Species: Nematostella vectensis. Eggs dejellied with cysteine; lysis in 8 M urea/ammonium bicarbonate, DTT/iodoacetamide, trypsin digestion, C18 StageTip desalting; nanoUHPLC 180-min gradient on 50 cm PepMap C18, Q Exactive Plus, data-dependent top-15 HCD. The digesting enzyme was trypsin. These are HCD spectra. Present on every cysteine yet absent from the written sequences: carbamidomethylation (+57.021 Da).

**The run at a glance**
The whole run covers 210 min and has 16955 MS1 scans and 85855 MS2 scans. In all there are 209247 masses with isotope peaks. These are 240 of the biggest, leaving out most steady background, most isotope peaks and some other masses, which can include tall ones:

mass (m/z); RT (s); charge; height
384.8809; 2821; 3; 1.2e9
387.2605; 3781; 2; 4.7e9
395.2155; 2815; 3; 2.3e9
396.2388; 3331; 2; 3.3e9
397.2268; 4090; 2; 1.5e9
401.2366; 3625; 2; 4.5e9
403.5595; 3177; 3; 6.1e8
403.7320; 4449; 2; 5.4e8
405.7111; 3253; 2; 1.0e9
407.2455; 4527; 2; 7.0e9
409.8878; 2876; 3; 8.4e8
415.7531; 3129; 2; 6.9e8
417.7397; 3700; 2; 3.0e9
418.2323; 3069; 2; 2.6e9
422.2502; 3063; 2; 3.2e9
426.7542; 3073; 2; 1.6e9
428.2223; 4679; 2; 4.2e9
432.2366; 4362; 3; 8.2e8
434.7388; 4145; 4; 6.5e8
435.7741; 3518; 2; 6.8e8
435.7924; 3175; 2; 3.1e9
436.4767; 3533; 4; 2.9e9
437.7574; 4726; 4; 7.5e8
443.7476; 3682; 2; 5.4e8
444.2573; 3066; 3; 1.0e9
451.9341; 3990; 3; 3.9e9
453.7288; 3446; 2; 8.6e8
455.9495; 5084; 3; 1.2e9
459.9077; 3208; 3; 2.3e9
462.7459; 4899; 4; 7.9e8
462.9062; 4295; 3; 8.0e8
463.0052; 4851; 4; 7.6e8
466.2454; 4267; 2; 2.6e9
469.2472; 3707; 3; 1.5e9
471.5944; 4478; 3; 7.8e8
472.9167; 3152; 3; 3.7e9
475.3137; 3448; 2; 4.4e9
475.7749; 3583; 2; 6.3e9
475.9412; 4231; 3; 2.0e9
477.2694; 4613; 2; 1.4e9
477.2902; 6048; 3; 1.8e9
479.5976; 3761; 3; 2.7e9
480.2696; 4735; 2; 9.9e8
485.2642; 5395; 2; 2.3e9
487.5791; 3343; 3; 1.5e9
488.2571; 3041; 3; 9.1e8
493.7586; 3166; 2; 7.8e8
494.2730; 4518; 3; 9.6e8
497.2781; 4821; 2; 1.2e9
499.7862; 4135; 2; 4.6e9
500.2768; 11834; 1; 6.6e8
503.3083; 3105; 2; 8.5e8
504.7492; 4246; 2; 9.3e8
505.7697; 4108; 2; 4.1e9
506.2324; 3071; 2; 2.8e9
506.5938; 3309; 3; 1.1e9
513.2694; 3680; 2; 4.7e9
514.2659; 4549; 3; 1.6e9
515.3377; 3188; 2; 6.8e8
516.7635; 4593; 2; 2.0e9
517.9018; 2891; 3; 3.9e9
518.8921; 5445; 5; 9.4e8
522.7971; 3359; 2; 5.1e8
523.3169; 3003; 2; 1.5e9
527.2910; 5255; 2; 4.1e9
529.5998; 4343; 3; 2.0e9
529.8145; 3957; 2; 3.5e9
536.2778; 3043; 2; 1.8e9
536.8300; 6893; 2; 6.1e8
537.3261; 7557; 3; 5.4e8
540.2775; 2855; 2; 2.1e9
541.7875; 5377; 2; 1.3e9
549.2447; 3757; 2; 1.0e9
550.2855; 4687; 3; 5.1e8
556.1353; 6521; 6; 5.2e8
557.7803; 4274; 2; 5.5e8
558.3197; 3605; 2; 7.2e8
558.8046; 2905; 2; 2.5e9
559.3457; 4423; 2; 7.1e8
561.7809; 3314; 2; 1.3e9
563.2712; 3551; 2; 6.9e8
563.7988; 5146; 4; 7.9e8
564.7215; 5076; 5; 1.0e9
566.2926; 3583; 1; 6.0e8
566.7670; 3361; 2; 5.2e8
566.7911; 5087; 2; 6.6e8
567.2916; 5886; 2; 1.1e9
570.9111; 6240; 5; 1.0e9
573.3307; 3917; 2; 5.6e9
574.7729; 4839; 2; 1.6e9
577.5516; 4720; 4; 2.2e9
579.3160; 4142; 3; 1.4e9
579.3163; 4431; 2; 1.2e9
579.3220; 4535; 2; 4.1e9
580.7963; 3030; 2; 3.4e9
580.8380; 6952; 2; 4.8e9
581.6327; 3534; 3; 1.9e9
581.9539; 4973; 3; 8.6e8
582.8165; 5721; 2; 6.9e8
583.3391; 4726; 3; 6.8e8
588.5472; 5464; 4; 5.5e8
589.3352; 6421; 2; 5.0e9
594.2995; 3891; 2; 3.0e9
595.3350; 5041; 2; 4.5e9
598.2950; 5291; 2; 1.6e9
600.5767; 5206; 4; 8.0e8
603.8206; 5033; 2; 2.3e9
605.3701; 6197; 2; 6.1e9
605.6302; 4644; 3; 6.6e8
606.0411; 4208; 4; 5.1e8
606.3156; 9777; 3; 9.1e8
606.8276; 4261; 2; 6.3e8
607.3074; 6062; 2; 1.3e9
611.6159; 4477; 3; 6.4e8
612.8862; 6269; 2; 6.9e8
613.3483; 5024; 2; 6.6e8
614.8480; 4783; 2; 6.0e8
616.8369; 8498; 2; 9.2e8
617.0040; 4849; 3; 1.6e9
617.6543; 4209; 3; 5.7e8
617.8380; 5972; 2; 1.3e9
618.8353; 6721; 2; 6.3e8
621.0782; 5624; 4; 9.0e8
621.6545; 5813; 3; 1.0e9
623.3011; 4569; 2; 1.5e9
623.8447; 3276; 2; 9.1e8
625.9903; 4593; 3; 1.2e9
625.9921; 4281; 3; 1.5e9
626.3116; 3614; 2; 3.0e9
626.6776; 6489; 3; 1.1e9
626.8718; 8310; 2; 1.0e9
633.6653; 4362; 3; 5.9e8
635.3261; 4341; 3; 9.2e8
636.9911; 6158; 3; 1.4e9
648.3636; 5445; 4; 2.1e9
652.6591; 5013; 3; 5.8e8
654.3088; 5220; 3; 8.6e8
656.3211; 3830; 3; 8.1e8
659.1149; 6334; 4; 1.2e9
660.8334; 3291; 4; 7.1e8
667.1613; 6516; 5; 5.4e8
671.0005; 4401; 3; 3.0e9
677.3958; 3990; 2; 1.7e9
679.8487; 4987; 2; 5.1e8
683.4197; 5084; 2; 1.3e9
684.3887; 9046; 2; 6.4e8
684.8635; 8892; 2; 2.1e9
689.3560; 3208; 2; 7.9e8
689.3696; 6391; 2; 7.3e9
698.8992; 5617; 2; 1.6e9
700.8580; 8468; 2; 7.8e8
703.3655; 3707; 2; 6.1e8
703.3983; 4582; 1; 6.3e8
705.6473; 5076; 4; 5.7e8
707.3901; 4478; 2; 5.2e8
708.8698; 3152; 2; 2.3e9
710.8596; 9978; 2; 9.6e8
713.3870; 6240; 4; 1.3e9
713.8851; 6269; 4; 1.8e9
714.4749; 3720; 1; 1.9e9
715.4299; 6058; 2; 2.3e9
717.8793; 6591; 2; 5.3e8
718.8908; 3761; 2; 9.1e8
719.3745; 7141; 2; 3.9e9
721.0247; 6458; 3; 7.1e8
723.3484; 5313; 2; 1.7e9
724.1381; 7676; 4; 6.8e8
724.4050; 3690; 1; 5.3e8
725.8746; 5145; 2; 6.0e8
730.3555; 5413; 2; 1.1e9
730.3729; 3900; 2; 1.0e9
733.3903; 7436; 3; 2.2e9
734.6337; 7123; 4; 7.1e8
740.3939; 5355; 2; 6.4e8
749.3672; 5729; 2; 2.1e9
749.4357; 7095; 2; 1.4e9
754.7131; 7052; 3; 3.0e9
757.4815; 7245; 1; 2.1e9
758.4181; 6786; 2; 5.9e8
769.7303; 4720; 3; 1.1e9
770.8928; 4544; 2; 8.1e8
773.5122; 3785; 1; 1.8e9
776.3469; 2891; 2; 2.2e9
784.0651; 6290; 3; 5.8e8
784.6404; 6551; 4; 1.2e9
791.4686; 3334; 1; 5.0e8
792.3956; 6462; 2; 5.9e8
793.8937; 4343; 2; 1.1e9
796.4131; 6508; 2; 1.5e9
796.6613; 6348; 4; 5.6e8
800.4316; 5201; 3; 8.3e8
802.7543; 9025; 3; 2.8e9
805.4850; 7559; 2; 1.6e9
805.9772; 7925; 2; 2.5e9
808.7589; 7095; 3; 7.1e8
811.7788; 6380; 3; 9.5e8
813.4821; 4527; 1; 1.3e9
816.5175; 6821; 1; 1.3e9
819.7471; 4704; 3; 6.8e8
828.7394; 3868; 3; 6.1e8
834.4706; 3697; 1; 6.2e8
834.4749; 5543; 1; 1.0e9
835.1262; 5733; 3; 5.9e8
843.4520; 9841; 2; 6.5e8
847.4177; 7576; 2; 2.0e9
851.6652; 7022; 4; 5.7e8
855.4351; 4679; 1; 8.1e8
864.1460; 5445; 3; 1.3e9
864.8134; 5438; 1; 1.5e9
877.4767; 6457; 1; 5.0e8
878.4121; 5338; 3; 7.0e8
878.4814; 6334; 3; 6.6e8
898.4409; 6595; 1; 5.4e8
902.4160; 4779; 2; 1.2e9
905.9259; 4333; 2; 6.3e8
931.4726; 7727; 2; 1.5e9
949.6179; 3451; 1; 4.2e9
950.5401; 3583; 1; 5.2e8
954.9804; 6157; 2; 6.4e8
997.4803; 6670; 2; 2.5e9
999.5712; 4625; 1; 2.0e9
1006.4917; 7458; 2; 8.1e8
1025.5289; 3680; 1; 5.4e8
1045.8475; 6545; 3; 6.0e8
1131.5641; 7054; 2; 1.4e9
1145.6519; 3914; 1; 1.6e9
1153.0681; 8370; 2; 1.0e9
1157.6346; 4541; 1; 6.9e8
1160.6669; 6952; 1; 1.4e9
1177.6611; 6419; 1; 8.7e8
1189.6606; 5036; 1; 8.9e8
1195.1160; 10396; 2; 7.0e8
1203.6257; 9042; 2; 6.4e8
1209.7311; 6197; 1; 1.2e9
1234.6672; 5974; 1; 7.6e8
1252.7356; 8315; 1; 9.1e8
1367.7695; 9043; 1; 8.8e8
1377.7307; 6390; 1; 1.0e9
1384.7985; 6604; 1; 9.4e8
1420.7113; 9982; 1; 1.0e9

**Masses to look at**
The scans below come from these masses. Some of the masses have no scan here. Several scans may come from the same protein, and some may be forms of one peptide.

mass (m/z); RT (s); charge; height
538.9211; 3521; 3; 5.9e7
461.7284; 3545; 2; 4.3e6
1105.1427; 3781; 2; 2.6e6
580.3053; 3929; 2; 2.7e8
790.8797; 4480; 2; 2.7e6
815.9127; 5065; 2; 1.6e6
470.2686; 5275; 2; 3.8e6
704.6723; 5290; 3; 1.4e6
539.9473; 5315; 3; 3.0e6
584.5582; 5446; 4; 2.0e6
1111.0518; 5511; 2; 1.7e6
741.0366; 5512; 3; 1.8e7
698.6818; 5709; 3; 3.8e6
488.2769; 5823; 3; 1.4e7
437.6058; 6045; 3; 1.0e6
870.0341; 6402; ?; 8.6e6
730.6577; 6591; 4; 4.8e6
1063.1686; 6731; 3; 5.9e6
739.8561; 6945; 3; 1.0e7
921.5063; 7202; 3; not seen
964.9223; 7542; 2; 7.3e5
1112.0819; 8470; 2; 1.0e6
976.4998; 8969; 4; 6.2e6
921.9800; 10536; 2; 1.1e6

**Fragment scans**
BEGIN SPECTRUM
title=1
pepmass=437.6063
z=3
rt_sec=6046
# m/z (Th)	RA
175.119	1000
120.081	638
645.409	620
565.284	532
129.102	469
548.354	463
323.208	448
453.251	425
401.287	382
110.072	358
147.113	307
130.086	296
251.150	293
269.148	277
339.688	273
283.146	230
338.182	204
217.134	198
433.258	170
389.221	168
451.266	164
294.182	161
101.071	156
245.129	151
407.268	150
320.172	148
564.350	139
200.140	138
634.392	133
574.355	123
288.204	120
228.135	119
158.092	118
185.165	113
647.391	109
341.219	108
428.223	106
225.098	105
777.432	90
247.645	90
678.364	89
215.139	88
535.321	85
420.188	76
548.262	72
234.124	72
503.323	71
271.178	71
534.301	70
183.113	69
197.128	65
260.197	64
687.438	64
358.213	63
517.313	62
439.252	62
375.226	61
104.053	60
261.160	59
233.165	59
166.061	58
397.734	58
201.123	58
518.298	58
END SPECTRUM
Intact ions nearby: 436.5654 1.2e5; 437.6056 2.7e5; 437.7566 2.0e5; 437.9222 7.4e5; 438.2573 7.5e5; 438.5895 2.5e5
Explained peaks: y1 at 175.12, y2 at 288.20, y3 at 401.29, y4 at 548.35, y5 at 645.41, y5²⁺ at 323.21, b2 at 251.15, b3 at 338.18, b4 at 451.27, b5 at 564.35, y1-NH3 at 158.09, y2-NH3 at 271.18, b3-H2O at 320.17, b4-H2O at 433.26, b4-H2O²⁺ at 217.13, b6-H2O at 647.39, int. SI-H2O at 183.11, int. LT-H2O at 197.13, int. SI at 201.12, int. LT at 215.14, int. HS at 225.10, int. FL-CO at 233.17, int. PF at 245.13, int. FL at 261.16, int. PFL at 358.21, immonium H at 110.07, immonium F at 120.08
Best candidate: LHSILTPFLLR picked at isotope +1 (confidence 99%)
Source protein: Proliferation-associated SNF2-like protein (NEMVEDRAFT_v1g161221, A7RPD7)

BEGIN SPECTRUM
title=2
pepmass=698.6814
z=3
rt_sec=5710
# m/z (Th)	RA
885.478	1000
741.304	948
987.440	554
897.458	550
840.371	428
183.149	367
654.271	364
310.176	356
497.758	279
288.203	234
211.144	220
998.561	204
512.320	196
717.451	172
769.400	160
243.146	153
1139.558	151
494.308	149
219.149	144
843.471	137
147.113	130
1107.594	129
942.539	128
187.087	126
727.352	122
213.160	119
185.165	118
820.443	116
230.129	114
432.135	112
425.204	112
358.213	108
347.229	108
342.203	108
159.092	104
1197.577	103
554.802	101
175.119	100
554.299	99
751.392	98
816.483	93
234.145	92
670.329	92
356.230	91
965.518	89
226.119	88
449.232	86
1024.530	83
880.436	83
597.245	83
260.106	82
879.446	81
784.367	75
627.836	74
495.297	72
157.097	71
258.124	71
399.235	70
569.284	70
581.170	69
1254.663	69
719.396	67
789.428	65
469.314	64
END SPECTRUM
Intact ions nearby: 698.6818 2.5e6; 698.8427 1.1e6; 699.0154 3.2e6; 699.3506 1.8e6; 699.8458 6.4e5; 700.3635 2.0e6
Explained peaks: y1 at 147.11, y2 at 310.18, y3 at 425.20, y5 at 597.25, y6 at 654.27, y7 at 741.30, y8 at 840.37, y9 at 987.44, y11 at 1197.58, b5 at 569.28, b6 at 670.33, b7 at 769.40, b8 at 897.46, b8²⁺ at 449.23, b9²⁺ at 497.76, b10 at 1107.59, b10²⁺ at 554.30, b11 at 1254.66, b11²⁺ at 627.84, b7-H2O at 751.39, b8-H2O at 879.45, b8-NH3 at 880.44, int. PL-CO at 183.15, int. PL at 211.14, int. QP at 226.12, int. PLF at 358.21, b10²⁺ iso1 at 554.80
Best candidate: GINFHTVQPLFVSGGDDYK (confidence 99%)
Source protein: Coatomer subunit alpha (NEMVEDRAFT_v1g187173, A7S9A4)

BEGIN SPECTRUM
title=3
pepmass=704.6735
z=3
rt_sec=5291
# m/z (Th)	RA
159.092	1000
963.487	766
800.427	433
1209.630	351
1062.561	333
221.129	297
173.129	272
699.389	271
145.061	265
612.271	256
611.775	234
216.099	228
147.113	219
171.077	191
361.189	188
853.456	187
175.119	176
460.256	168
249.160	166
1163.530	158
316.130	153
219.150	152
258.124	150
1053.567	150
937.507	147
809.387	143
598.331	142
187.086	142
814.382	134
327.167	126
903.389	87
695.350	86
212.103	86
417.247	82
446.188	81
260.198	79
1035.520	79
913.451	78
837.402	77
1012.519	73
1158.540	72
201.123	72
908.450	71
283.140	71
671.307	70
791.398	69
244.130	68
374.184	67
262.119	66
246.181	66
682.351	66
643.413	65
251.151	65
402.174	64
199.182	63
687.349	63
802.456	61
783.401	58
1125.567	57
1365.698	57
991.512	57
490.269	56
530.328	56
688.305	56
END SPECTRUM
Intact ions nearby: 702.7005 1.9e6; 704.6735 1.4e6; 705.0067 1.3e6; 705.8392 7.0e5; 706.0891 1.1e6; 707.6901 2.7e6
Explained peaks: y1 at 147.11, y2 at 260.20, y5 at 598.33, y6 at 699.39, y7 at 800.43, y8 at 963.49, y9 at 1062.56, y10 at 1209.63, y12 at 1365.70, y14²⁺ at 791.40, b2 at 145.06, b3 at 216.10, b4 at 402.17, b9 at 903.39, y6-NH3 at 682.35, y7-NH3 at 783.40, a4 at 374.18, int. SGV at 244.13, int. HI at 251.15, int. AW at 258.12, int. WE at 316.13, immonium W at 159.09
Best candidate: SGAWEESGVFVYTTSNHIK (confidence 99%)
Source protein: Coatomer subunit alpha (NEMVEDRAFT_v1g187173, A7S9A4)

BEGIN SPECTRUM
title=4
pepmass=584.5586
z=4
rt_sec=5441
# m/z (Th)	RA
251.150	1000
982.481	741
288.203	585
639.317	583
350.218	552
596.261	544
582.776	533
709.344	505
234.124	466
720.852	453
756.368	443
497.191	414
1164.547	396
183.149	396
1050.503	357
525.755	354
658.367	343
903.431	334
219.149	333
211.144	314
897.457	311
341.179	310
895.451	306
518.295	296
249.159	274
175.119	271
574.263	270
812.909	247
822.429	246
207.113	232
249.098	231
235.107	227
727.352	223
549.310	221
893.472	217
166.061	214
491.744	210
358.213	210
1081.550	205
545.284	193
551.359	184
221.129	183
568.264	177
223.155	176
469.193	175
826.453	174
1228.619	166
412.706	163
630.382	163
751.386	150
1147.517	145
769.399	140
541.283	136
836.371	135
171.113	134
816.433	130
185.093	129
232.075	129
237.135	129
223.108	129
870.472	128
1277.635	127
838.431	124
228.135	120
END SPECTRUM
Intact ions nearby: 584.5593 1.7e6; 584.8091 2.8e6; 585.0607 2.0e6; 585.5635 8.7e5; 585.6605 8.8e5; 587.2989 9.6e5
Against scan 2, this peptide measures about 241.18 Da heavier. Recurring here: that scan's b7 and b8. Shifted by that mass: scan 2's y2 to 551.36 (y4 here), y5 to 838.43 (y7 here), y6 to 895.45 (y8 here), y7 to 982.48 (y9 here), y8 to 1081.55 (y10 here).
Explained peaks: y4 at 551.36, y7 at 838.43, y8 at 895.45, y9 at 982.48, y9²⁺ at 491.74, y10 at 1081.55, y10²⁺ at 541.28, y11 at 1228.62, b2 at 171.11, b7 at 769.40, b8 at 897.46, b7-H2O at 751.39
Best candidate: GINFHTVQPLFVSGGDDYKIK (confidence 90%)
Source protein: Coatomer subunit alpha (NEMVEDRAFT_v1g187173, A7S9A4)

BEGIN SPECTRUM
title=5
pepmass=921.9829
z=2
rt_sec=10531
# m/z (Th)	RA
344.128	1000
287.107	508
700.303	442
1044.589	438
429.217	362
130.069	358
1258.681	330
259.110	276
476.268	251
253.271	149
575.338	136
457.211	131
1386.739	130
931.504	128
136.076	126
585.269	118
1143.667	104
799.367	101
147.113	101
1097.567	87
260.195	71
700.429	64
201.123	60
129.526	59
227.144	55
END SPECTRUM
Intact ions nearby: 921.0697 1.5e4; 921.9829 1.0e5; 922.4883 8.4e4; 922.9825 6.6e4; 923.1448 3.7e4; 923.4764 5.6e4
Explained peaks: no ion series assigned
Best candidate: no confident match

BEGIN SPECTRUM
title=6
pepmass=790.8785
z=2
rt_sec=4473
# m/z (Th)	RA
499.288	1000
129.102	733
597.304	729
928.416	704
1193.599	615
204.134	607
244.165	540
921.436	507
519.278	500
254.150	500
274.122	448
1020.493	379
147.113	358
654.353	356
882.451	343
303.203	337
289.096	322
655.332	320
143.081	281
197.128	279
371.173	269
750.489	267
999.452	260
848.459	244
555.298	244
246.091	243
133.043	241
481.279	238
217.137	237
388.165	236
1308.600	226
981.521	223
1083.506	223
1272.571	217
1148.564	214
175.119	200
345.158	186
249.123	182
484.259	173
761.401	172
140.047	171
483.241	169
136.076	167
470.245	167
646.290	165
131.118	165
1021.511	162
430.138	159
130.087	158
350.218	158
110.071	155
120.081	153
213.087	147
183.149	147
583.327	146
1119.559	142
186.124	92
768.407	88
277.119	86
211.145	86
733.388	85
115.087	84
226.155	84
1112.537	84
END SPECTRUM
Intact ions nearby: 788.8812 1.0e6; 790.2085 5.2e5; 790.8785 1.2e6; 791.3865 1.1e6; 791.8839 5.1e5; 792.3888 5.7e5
Explained peaks: y1 at 147.11, y2 at 204.13, y3 at 303.20, y5 at 519.28, y7 at 761.40, y8 at 921.44, y10 at 1148.56, y11 at 1308.60, y1-H2O at 129.10, y1-NH3 at 130.09, y2-H2O at 186.12, y11-NH3²⁺ at 646.29, b3-H2O at 254.15, a3 at 244.17, int. CQV at 388.17, immonium C(cam) at 133.04
Best candidate: GTLCQVCEISEVGK picked at isotope +1 (confidence 99%)
Source protein: Coatomer subunit alpha (NEMVEDRAFT_v1g187173, A7S9A4)

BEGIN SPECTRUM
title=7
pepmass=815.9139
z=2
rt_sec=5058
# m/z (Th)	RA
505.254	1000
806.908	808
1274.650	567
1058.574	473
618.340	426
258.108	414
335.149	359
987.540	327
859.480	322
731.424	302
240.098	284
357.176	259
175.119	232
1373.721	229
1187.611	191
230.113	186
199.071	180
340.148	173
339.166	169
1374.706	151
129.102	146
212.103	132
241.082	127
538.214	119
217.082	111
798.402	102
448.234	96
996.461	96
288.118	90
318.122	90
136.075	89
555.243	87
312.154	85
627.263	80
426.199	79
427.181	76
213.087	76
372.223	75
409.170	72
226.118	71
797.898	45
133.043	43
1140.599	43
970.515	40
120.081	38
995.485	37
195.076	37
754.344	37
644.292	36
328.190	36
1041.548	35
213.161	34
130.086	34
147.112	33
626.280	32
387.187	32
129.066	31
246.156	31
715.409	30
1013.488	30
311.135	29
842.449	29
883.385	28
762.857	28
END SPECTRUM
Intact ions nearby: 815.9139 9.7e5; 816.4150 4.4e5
Explained peaks: y1 at 175.12, y2 at 335.15, y3 at 448.23, y4 at 505.25, y5 at 618.34, y6 at 731.42, y7 at 859.48, y8 at 987.54, y9 at 1058.57, y10 at 1187.61, y11 at 1274.65, y12 at 1373.72, b2 at 258.11, b3 at 357.18, b6 at 644.29, b9 at 1013.49, y2-NH3 at 318.12, y7-NH3 at 842.45, y8-NH3 at 970.52, y9-NH3 at 1041.55, b2-H2O at 240.10, b2-NH3 at 241.08, b3-H2O at 339.17, b3-NH3 at 340.15, b4-H2O at 426.20, b4-NH3 at 427.18, b5-H2O at 555.24, b6-H2O at 626.28, b6-NH3 at 627.26, b8-NH3 at 883.39, b9-H2O at 995.49, b9-NH3 at 996.46, a2 at 230.11, precursor-H2O²⁺ at 806.91, int. SE-H2O at 199.07, int. SE at 217.08, int. SEA at 288.12, int. VSEA at 387.19, immonium C(cam) at 133.04
Best candidate: QEVSEAQQLIGICR (confidence 99%)
Source protein: Coatomer subunit alpha (NEMVEDRAFT_v1g187173, A7S9A4)

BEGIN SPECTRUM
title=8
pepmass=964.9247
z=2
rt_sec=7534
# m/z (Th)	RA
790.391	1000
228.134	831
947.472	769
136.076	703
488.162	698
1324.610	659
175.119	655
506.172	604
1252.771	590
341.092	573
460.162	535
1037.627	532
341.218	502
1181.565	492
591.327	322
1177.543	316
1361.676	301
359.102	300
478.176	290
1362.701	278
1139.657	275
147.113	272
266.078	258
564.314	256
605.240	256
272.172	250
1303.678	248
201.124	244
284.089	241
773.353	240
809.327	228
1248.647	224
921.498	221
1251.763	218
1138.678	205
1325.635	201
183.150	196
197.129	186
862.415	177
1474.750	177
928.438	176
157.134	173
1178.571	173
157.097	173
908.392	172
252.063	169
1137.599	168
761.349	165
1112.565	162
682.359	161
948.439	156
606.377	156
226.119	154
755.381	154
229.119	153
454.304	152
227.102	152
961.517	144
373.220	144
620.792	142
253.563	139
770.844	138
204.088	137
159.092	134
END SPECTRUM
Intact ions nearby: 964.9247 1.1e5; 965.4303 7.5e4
Explained peaks: no ion series assigned
Best candidate: none found

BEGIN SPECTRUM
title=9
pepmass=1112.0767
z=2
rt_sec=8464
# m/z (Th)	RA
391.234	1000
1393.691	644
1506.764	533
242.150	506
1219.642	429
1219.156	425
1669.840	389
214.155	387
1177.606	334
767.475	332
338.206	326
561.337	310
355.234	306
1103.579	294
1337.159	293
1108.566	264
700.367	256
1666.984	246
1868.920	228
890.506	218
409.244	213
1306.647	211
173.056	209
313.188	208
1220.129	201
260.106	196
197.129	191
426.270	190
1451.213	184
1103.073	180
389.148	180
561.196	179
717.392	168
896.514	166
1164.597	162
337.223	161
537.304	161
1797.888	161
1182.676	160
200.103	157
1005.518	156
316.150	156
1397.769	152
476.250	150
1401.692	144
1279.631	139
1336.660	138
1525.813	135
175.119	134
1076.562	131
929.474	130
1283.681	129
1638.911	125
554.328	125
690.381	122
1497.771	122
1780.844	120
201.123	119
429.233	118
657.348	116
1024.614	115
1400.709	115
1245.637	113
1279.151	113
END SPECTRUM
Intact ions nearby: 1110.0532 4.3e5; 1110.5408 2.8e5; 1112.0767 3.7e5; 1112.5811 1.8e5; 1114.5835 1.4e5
Explained peaks: y3 at 391.23, y5 at 561.34, y6 at 690.38, y8 at 890.51, y9 at 1005.52, y10 at 1076.56, y11 at 1177.61, y12 at 1306.65, y13 at 1393.69, y14 at 1506.76, y15 at 1669.84, y16 at 1797.89, y17 at 1868.92, b2 at 242.15, b3 at 355.23, b4 at 426.27, b5 at 554.33, b6 at 717.39, y16-NH3 at 1780.84, b3-H2O at 337.22, b3-NH3 at 338.21, b4-NH3 at 409.24, b5-NH3 at 537.30, b6-NH3 at 700.37, a2 at 214.16, precursor-H2O²⁺ at 1103.07, precursor-NH3²⁺ at 1103.58, int. AQ at 200.10, int. IAQ at 313.19, int. IAQY at 476.25
Best candidate: QIIAQYLSETADSLEGLPFK (confidence 99%)
Source protein: Nicotinamide phosphoribosyltransferase (NEMVEDRAFT_v1g135670, A7SWS1)
Apparently also in the isolation window: SIDLLDLKPSTDVDAILDDISAKEPLITPAR, charge 3, m/z 1112.27; its peaks: y1 at 175.12, b2 at 201.12, b3 at 316.15, b4 at 429.23, b6 at 657.35, y7 at 767.48, y8 at 896.51, y9 at 1024.61, y11 at 1182.68, y14 at 1525.81, y15 at 1638.91

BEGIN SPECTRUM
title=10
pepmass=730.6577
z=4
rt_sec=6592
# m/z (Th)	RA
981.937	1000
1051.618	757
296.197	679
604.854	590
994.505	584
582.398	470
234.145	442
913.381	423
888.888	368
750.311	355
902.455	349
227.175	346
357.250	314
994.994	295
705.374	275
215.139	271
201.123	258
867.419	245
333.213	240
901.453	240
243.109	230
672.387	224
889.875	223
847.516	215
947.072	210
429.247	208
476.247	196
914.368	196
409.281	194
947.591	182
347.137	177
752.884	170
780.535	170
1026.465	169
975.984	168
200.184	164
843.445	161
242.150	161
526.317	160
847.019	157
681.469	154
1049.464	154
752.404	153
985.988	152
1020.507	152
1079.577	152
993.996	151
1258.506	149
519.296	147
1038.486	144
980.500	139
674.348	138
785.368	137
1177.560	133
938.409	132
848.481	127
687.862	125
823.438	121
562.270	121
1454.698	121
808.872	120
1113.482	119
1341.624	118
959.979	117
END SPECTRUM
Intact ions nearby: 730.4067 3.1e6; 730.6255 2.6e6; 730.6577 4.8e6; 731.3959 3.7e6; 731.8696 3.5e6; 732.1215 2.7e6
Explained peaks: y3 at 357.25, y5 at 582.40, y6 at 681.47, y7 at 780.54, y16²⁺ at 847.02, y18²⁺ at 947.07, b6 at 750.31, b7 at 913.38, b8 at 1026.47, b11 at 1341.62, b12 at 1454.70, b18²⁺ at 1020.51, b17-H2O²⁺ at 975.98, y16²⁺ iso1 at 847.52
Best candidate: RMFEGEYLSLDLLDKTGAVVVPKPIK picked at isotope +1 (confidence 90%)
Source protein: protein-ribulosamine 3-kinase (NEMVEDRAFT_v1g166358, A7S4K9)

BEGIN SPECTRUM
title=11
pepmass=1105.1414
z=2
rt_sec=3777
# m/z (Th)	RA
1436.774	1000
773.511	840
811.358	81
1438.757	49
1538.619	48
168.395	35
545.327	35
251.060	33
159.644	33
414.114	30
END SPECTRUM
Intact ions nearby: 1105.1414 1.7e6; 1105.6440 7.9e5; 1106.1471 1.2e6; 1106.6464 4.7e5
Explained peaks: no ion series assigned
Best candidate: unidentified

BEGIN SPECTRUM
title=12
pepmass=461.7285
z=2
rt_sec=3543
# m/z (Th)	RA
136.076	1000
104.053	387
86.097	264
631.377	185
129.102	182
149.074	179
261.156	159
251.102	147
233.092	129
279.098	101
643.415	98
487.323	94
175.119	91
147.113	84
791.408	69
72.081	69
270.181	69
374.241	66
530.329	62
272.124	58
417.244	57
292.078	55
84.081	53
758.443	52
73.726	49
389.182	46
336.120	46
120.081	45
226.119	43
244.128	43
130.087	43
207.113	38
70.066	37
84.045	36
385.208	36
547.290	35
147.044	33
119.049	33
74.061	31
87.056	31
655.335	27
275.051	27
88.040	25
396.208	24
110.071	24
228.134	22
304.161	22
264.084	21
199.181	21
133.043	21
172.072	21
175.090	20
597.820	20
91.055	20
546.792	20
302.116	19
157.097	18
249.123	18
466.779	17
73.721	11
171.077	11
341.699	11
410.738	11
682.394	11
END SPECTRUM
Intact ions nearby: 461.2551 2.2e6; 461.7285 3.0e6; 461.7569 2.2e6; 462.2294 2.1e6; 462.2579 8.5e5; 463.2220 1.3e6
Explained peaks: y1 at 175.12, y2 at 304.16, y3 at 417.24, y4 at 530.33, y5 at 631.38, y6 at 791.41, y6²⁺ at 396.21, b2 at 292.08, a2 at 264.08, immonium T at 74.06, immonium E-H2O at 84.05, immonium L/I at 86.10, immonium M at 104.05, immonium C(cam) at 133.04
Best candidate: MCTLLER (confidence 99%)
Source protein: Coatomer subunit alpha (NEMVEDRAFT_v1g187173, A7S9A4)
Apparently also in the isolation window: YDGVLLNK, charge 2, m/z 461.25; its peaks: y1 at 147.11, y2 at 261.16, b2 at 279.10, b3 at 336.12, y3 at 374.24, y4 at 487.32, y6 at 643.42, y7 at 758.44

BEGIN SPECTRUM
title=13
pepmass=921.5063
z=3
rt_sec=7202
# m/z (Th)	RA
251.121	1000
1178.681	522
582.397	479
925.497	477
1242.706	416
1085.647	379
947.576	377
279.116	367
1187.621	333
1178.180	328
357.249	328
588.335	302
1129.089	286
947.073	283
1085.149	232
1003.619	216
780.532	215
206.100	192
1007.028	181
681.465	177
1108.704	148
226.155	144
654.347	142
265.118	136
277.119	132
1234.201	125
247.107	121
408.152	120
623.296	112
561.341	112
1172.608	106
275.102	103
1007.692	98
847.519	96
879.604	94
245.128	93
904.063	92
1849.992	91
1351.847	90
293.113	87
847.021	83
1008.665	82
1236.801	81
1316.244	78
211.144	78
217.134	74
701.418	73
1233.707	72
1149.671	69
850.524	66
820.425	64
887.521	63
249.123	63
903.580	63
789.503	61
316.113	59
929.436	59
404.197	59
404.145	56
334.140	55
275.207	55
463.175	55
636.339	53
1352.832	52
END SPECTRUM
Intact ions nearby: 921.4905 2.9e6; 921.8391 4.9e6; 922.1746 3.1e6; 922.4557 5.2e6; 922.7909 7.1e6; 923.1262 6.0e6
Explained peaks: y3 at 357.25, y5 at 582.40, y6 at 681.47, y7 at 780.53, y8 at 879.60, y11 at 1108.70, y12 at 1236.80, y15²⁺ at 789.50, y16²⁺ at 847.02, y18²⁺ at 947.07, y19²⁺ at 1003.62, y20²⁺ at 1085.15, y21²⁺ at 1149.67, y22²⁺ at 1178.18, y23²⁺ at 1242.71, y24²⁺ at 1316.24, b2 at 279.12, y23-H2O²⁺ at 1233.71, a2 at 251.12, int. PI at 211.14, int. PK at 226.16, int. FE-CO at 249.12, int. EY-CO at 265.12, int. EY-H2O at 275.10, int. FE at 277.12, int. EY at 293.11, int. EGE at 316.11, int. FEG at 334.14, y16²⁺ iso1 at 847.52, y18²⁺ iso1 at 947.58, y20²⁺ iso1 at 1085.65, y22²⁺ iso1 at 1178.68, y23-H2O²⁺ iso1 at 1234.20
Best candidate: MFEGEYLSLDLLDKTGAVVVPKPIK (confidence 99%)
Source protein: protein-ribulosamine 3-kinase (NEMVEDRAFT_v1g166358, A7S4K9)

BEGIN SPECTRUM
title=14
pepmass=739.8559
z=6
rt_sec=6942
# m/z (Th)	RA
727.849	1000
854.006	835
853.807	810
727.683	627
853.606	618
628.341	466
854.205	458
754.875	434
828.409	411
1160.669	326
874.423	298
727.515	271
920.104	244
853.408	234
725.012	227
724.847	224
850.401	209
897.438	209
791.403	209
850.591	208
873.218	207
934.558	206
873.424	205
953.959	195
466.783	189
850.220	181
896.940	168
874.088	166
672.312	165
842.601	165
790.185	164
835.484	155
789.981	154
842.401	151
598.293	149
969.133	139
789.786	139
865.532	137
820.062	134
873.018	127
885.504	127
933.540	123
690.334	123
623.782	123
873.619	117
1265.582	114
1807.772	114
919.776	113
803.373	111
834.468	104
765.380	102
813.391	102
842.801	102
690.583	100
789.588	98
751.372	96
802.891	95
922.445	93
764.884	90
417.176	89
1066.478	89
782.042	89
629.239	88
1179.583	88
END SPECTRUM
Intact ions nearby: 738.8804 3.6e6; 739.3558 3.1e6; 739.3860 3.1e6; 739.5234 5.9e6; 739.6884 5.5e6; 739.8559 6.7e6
Explained peaks: y8 at 885.50, y13²⁺ at 754.88, y14²⁺ at 828.41, y15²⁺ at 896.94, y15³⁺ at 598.29, y16²⁺ at 953.96, y19³⁺ at 782.04, y21³⁺ at 874.09, y22³⁺ at 919.78, y35⁶⁺ at 727.52, b20³⁺ at 842.40, b15-H2O²⁺ at 897.44, y35⁶⁺ iso1 at 727.68, y35⁶⁺ iso2 at 727.85, y21³⁺ iso1 at 874.42, y22³⁺ iso1 at 920.10
Best candidate: APGFDDRHNLYQLFHYLNHWNHFGSCYRPAALNIMR picked at isotope +3 (confidence 35%) / APGFDDRHNLYQLFHYLN[Deamidated]HWNHFGSCYRPAALNIMR picked at isotope +2 (confidence 10%) / APGFDDRHN[Deamidated]LYQLFHYLNHWNHFGSCYRPAALNIMR picked at isotope +2 (confidence 10%)
Source protein: protein-ribulosamine 3-kinase (NEMVEDRAFT_v1g166358, A7S4K9), if the peptide is right

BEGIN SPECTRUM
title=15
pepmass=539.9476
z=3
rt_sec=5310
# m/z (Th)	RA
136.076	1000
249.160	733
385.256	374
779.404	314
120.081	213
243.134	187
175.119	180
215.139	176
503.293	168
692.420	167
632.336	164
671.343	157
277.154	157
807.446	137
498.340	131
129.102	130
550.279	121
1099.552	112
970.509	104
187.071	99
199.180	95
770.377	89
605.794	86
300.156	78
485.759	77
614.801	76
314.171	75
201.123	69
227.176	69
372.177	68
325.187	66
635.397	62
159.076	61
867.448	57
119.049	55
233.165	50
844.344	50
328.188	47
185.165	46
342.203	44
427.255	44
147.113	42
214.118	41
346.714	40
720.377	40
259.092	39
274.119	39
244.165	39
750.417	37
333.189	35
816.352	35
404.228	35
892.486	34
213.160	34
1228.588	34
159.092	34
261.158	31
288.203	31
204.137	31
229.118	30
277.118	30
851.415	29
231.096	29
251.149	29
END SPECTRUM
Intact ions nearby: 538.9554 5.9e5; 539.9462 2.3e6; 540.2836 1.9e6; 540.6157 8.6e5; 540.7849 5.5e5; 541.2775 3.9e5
Explained peaks: y1 at 175.12, y2 at 288.20, y3 at 385.26, y4 at 498.34, y5 at 635.40, y6 at 692.42, y6²⁺ at 346.71, y7 at 807.45, y7²⁺ at 404.23, y8 at 970.51, y8²⁺ at 485.76, y9 at 1099.55, y9²⁺ at 550.28, y10 at 1228.59, y10²⁺ at 614.80, y11²⁺ at 671.34, b2 at 277.15, y10-H2O²⁺ at 605.79, a2 at 249.16, int. IL-CO at 199.18, int. LE-CO at 215.14, int. IL at 227.18, int. EE-CO at 231.10, int. LE at 243.13, int. HL at 251.15, int. EE at 259.09, int. LEE at 372.18, immonium Y at 136.08
Best candidate: YILEEYDGHLPIR (confidence 99%)
Source protein: Nicotinamide phosphoribosyltransferase (NEMVEDRAFT_v1g135670, A7SWS1)

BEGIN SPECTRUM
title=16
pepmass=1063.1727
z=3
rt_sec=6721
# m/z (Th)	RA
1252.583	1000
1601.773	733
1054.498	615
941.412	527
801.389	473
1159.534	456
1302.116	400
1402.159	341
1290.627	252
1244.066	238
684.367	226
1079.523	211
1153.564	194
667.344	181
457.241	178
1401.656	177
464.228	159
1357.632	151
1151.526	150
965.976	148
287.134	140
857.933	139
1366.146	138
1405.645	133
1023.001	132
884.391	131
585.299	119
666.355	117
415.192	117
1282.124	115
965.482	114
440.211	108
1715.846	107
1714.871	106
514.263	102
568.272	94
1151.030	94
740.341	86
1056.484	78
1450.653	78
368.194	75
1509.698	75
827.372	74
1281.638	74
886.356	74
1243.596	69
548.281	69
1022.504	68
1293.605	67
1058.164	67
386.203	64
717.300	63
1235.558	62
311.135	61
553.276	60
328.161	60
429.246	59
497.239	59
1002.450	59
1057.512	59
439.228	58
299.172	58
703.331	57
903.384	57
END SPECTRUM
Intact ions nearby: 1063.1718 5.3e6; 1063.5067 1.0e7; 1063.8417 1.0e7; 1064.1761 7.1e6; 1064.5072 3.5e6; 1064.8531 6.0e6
Explained peaks: y4 at 464.23, y6 at 740.34, y7 at 827.37, y8 at 884.39, y9 at 941.41, y10 at 1054.50, y11 at 1153.56, y12 at 1290.63, y13 at 1405.65, y13²⁺ at 703.33, y15 at 1601.77, y15²⁺ at 801.39, y16 at 1714.87, y16²⁺ at 857.93, y18²⁺ at 965.48, y19²⁺ at 1022.50, y20²⁺ at 1079.52, y21²⁺ at 1159.53, y22²⁺ at 1252.58, y23²⁺ at 1302.12, y24²⁺ at 1366.15, y25²⁺ at 1401.66, b4 at 386.20, b5 at 457.24, b6 at 585.30, b7 at 684.37, y21-NH3²⁺ at 1151.03, y22-NH3²⁺ at 1244.07, y23-NH3²⁺ at 1293.61, y24-NH3²⁺ at 1357.63, b4-H2O at 368.19, b5-H2O at 439.23, b5-NH3 at 440.21, b6-NH3 at 568.27, b7-H2O at 666.36, b7-NH3 at 667.34, a5 at 429.25, int. SQA at 287.13, int. AQV at 299.17, int. QAQ at 328.16, int. SQAQ at 415.19, int. PVDHV at 548.28, y18²⁺ iso1 at 965.98, y19²⁺ iso1 at 1023.00, y21-NH3²⁺ iso1 at 1151.53, y25²⁺ iso1 at 1402.16
Best candidate: GISQAQVWCNNSQLPVDHVLGGSFESAMR (confidence 99%)
Source protein: Coatomer subunit alpha (NEMVEDRAFT_v1g187173, A7S9A4)

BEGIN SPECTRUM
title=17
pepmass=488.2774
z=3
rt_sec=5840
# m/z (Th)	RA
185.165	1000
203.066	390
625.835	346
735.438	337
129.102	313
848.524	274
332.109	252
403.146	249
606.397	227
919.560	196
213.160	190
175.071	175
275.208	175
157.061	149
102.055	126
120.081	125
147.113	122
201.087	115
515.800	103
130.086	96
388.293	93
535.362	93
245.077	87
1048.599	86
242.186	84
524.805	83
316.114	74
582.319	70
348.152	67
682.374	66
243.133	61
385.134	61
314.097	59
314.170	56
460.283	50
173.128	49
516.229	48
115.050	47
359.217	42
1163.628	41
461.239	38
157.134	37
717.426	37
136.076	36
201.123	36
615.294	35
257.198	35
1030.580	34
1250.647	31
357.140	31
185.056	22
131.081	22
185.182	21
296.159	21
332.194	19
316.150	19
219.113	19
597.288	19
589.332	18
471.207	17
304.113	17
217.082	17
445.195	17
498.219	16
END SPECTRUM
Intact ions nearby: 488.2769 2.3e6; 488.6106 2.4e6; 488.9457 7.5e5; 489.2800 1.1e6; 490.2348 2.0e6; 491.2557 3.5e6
Explained peaks: y1 at 147.11, y2 at 275.21, y3 at 388.29, y4 at 535.36, y5 at 606.40, y6 at 735.44, y7 at 848.52, y8 at 919.56, y8²⁺ at 460.28, y9 at 1048.60, y9²⁺ at 524.81, y10 at 1163.63, y10²⁺ at 582.32, y11²⁺ at 625.84, y12²⁺ at 682.37, b2 at 213.16, b6 at 615.29, y1-H2O at 129.10, y1-NH3 at 130.09, y2-H2O at 257.20, y6-H2O at 717.43, y6-H2O²⁺ at 359.22, y9-H2O²⁺ at 515.80, b6-H2O at 597.29, a2 at 185.17, int. IS-CO at 173.13, int. SD-CO at 175.07, int. SD-H2O at 185.06, int. EA at 201.09, int. IS at 201.12, int. SD at 203.07, int. DE-CO at 217.08, int. AF at 219.11, int. LK at 242.19, int. LE at 243.13, int. DE at 245.08, int. EAL-H2O at 296.16, int. SDE-H2O at 314.10, int. EAL at 314.17, int. DEA at 316.11, int. ISD at 316.15, int. SDE at 332.11, int. AFL at 332.19, int. EAF at 348.15, int. SDEA at 403.15, int. ISDE at 445.20, int. LEAF at 461.24, immonium E at 102.06, immonium F at 120.08
Best candidate: VISDEALEAFLKK (confidence 99%)
Source protein: protein-ribulosamine 3-kinase (NEMVEDRAFT_v1g166358, A7S4K9)

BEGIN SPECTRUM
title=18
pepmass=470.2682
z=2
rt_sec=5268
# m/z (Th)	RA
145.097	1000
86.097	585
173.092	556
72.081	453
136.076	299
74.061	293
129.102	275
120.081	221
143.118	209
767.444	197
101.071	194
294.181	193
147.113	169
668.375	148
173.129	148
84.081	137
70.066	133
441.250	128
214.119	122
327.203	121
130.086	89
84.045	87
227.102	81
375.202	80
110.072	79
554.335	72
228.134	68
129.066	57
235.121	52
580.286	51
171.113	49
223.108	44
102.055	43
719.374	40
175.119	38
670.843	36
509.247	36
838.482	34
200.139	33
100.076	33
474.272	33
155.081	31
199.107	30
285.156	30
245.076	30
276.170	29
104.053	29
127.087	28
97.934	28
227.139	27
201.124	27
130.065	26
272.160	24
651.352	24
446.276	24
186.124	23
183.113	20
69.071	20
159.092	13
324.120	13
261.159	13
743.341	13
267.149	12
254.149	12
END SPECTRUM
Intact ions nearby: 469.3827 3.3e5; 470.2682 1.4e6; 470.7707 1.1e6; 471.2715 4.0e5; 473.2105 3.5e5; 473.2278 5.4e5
Explained peaks: y1 at 147.11, y2 at 294.18, y3 at 441.25, y4 at 554.34, y5 at 668.38, y6 at 767.44, y7 at 838.48, b2 at 173.09, b3 at 272.16, y1-H2O at 129.10, y1-NH3 at 130.09, y2-H2O at 276.17, y5-NH3 at 651.35, b2-H2O at 155.08, b3-H2O at 254.15, a1 at 74.06, a2 at 145.10, int. AV-CO at 143.12, int. AV at 171.11, int. VN-CO at 186.12, int. NL-CO at 200.14, int. VN at 214.12, int. NL at 228.13, int. LF at 261.16, int. AVN at 285.16, int. VNL at 327.20, int. NLF at 375.20, int. VNLF at 474.27, immonium V at 72.08, immonium K-NH3 at 84.08, immonium L/I at 86.10, immonium F at 120.08
Best candidate: TAVNLFFK (confidence 99%)
Source protein: Coatomer subunit alpha (NEMVEDRAFT_v1g187173, A7S9A4)

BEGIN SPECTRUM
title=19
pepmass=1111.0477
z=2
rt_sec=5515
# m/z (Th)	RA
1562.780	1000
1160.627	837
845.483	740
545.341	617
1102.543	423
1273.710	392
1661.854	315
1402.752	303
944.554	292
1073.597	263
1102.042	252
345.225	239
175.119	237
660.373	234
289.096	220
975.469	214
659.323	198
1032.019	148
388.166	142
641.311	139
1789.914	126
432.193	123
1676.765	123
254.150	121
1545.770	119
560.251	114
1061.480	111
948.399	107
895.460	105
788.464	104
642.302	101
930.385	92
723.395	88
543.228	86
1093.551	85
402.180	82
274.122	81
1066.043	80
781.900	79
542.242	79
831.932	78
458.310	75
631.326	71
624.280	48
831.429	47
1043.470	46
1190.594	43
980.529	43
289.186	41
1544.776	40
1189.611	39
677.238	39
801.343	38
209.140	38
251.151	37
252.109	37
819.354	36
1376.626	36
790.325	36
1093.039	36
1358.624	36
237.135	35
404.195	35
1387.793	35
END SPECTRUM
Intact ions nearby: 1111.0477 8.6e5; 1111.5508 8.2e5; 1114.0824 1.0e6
Explained peaks: y1 at 175.12, y3 at 345.23, y4 at 458.31, y5 at 545.34, y6 at 660.37, y7 at 788.46, y8 at 845.48, y9 at 944.55, y10 at 1073.60, y11 at 1160.63, y12 at 1273.71, y13 at 1402.75, y14 at 1562.78, y14²⁺ at 781.90, y15 at 1661.85, y15²⁺ at 831.43, y16 at 1789.91, y16²⁺ at 895.46, y17²⁺ at 975.47, y18²⁺ at 1032.02, b4 at 432.19, b5 at 560.25, b6 at 659.32, b7 at 819.35, b8 at 948.40, b9 at 1061.48, b12 at 1376.63, b15 at 1676.77, y14-H2O at 1544.78, y14-NH3 at 1545.77, b3-H2O at 254.15, b5-H2O at 542.24, b5-NH3 at 543.23, b6-H2O at 641.31, b7-H2O at 801.34, b8-H2O at 930.39, b9-H2O at 1043.47, b12-H2O at 1358.62, a4 at 404.20, a6 at 631.33, precursor-H2O²⁺ at 1102.04, precursor-NH3²⁺ at 1102.54, int. LC at 274.12, int. CQ at 289.10, int. CQV at 388.17, int. LCQ at 402.18, y15²⁺ iso1 at 831.93
Best candidate: GTLCQVCEISEVGKDSIGLR (confidence 99%)
Source protein: Coatomer subunit alpha (NEMVEDRAFT_v1g187173, A7S9A4)

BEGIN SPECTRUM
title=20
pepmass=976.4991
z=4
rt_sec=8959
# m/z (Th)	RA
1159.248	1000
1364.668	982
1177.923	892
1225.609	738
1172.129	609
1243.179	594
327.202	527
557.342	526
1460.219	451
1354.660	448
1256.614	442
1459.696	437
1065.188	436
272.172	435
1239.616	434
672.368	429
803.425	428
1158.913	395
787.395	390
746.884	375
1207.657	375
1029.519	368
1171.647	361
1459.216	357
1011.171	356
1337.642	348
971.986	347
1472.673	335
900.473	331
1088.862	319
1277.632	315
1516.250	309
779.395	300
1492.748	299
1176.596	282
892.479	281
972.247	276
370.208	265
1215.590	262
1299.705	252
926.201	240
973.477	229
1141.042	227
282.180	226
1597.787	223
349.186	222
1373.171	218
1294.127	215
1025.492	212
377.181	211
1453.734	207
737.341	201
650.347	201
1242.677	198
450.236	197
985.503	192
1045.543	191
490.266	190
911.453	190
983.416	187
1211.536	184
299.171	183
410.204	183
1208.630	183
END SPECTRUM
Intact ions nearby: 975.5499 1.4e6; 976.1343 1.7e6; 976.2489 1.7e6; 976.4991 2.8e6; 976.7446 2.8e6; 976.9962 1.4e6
Explained peaks: y2 at 272.17, y5 at 557.34, y6 at 672.37, y7 at 787.40, y8 at 900.47, y9 at 1029.52, y10 at 1176.60, y11 at 1277.63, y12 at 1364.67, y13 at 1492.75, y13²⁺ at 746.88, y14²⁺ at 803.43, y18²⁺ at 1025.49, y22²⁺ at 1225.61, y23²⁺ at 1294.13, y24²⁺ at 1337.64, y25²⁺ at 1373.17, y27²⁺ at 1459.22, y29³⁺ at 1065.19, y30³⁺ at 1088.86, y32³⁺ at 1158.91, y33³⁺ at 1177.92, y35³⁺ at 1239.62, b4 at 370.21, b5-NH3 at 410.20, b27-NH3²⁺ at 1354.66, int. PLA at 282.18, int. LGQ at 299.17, y32³⁺ iso1 at 1159.25
Best candidate: ALGQGPLAYLTAASHGLTEEAEDIKSTFELDDATLPR picked at isotope +2 (confidence 99%)
Source protein: Coatomer subunit alpha (NEMVEDRAFT_v1g187173, A7S9A4)

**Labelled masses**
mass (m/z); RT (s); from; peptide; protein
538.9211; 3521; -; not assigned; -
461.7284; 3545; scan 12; MCTLLER; Coatomer subunit alpha (A7S9A4)
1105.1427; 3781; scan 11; not assigned; -
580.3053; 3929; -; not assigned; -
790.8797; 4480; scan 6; GTLCQVCEISEVGK picked at isotope +1; Coatomer subunit alpha (A7S9A4)
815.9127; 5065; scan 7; QEVSEAQQLIGICR; Coatomer subunit alpha (A7S9A4)
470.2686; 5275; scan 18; TAVNLFFK; Coatomer subunit alpha (A7S9A4)
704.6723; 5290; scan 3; SGAWEESGVFVYTTSNHIK; Coatomer subunit alpha (A7S9A4)
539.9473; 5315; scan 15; YILEEYDGHLPIR; Nicotinamide phosphoribosyltransferase (A7SWS1)
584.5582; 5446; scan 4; GINFHTVQPLFVSGGDDYKIK; Coatomer subunit alpha (A7S9A4)
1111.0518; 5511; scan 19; GTLCQVCEISEVGKDSIGLR; Coatomer subunit alpha (A7S9A4)
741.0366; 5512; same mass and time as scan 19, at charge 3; GTLCQVCEISEVGKDSIGLR; Coatomer subunit alpha (A7S9A4)
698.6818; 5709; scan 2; GINFHTVQPLFVSGGDDYK; Coatomer subunit alpha (A7S9A4)
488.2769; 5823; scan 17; VISDEALEAFLKK; protein-ribulosamine 3-kinase (A7S4K9)
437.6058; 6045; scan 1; LHSILTPFLLR picked at isotope +1; Proliferation-associated SNF2-like protein (A7RPD7)
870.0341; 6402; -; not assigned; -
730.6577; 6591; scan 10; RMFEGEYLSLDLLDKTGAVVVPKPIK picked at isotope +1; protein-ribulosamine 3-kinase (A7S4K9)
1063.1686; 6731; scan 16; GISQAQVWCNNSQLPVDHVLGGSFESAMR; Coatomer subunit alpha (A7S9A4)
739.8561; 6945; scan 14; APGFDDRHNLYQLFHYLNHWNHFGSCYRPAALNIMR picked at isotope +3 (only a guess); protein-ribulosamine 3-kinase (A7S4K9), if the peptide is right
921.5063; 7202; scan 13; MFEGEYLSLDLLDKTGAVVVPKPIK; protein-ribulosamine 3-kinase (A7S4K9)
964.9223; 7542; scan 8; not assigned; -
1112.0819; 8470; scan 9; QIIAQYLSETADSLEGLPFK; Nicotinamide phosphoribosyltransferase (A7SWS1)
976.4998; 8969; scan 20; ALGQGPLAYLTAASHGLTEEAEDIKSTFELDDATLPR picked at isotope +2; Coatomer subunit alpha (A7S9A4)
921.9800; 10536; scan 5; not assigned; -

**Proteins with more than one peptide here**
- Scans 2, 3, 4, 6, 7, 12, 16, 18, 19 and 20: 10 peptides of Coatomer subunit alpha (NEMVEDRAFT_v1g187173, A7S9A4). These scans cover residues 40-46, 56-76, 535-553, 754-790, 913-941, 1045-1058, 1107-1114 and 1198-1217 of its 1224 residues.
- Scans 9 and 15: 2 peptides of Nicotinamide phosphoribosyltransferase (NEMVEDRAFT_v1g135670, A7SWS1). These scans cover residues 92-104 and 159-178 of its 475 residues.
- Scans 10, 13 and 17: 3 peptides of protein-ribulosamine 3-kinase (NEMVEDRAFT_v1g166358, A7S4K9). These scans cover residues 4-16 and 59-84 of its 306 residues. Scan 14 may belong here too.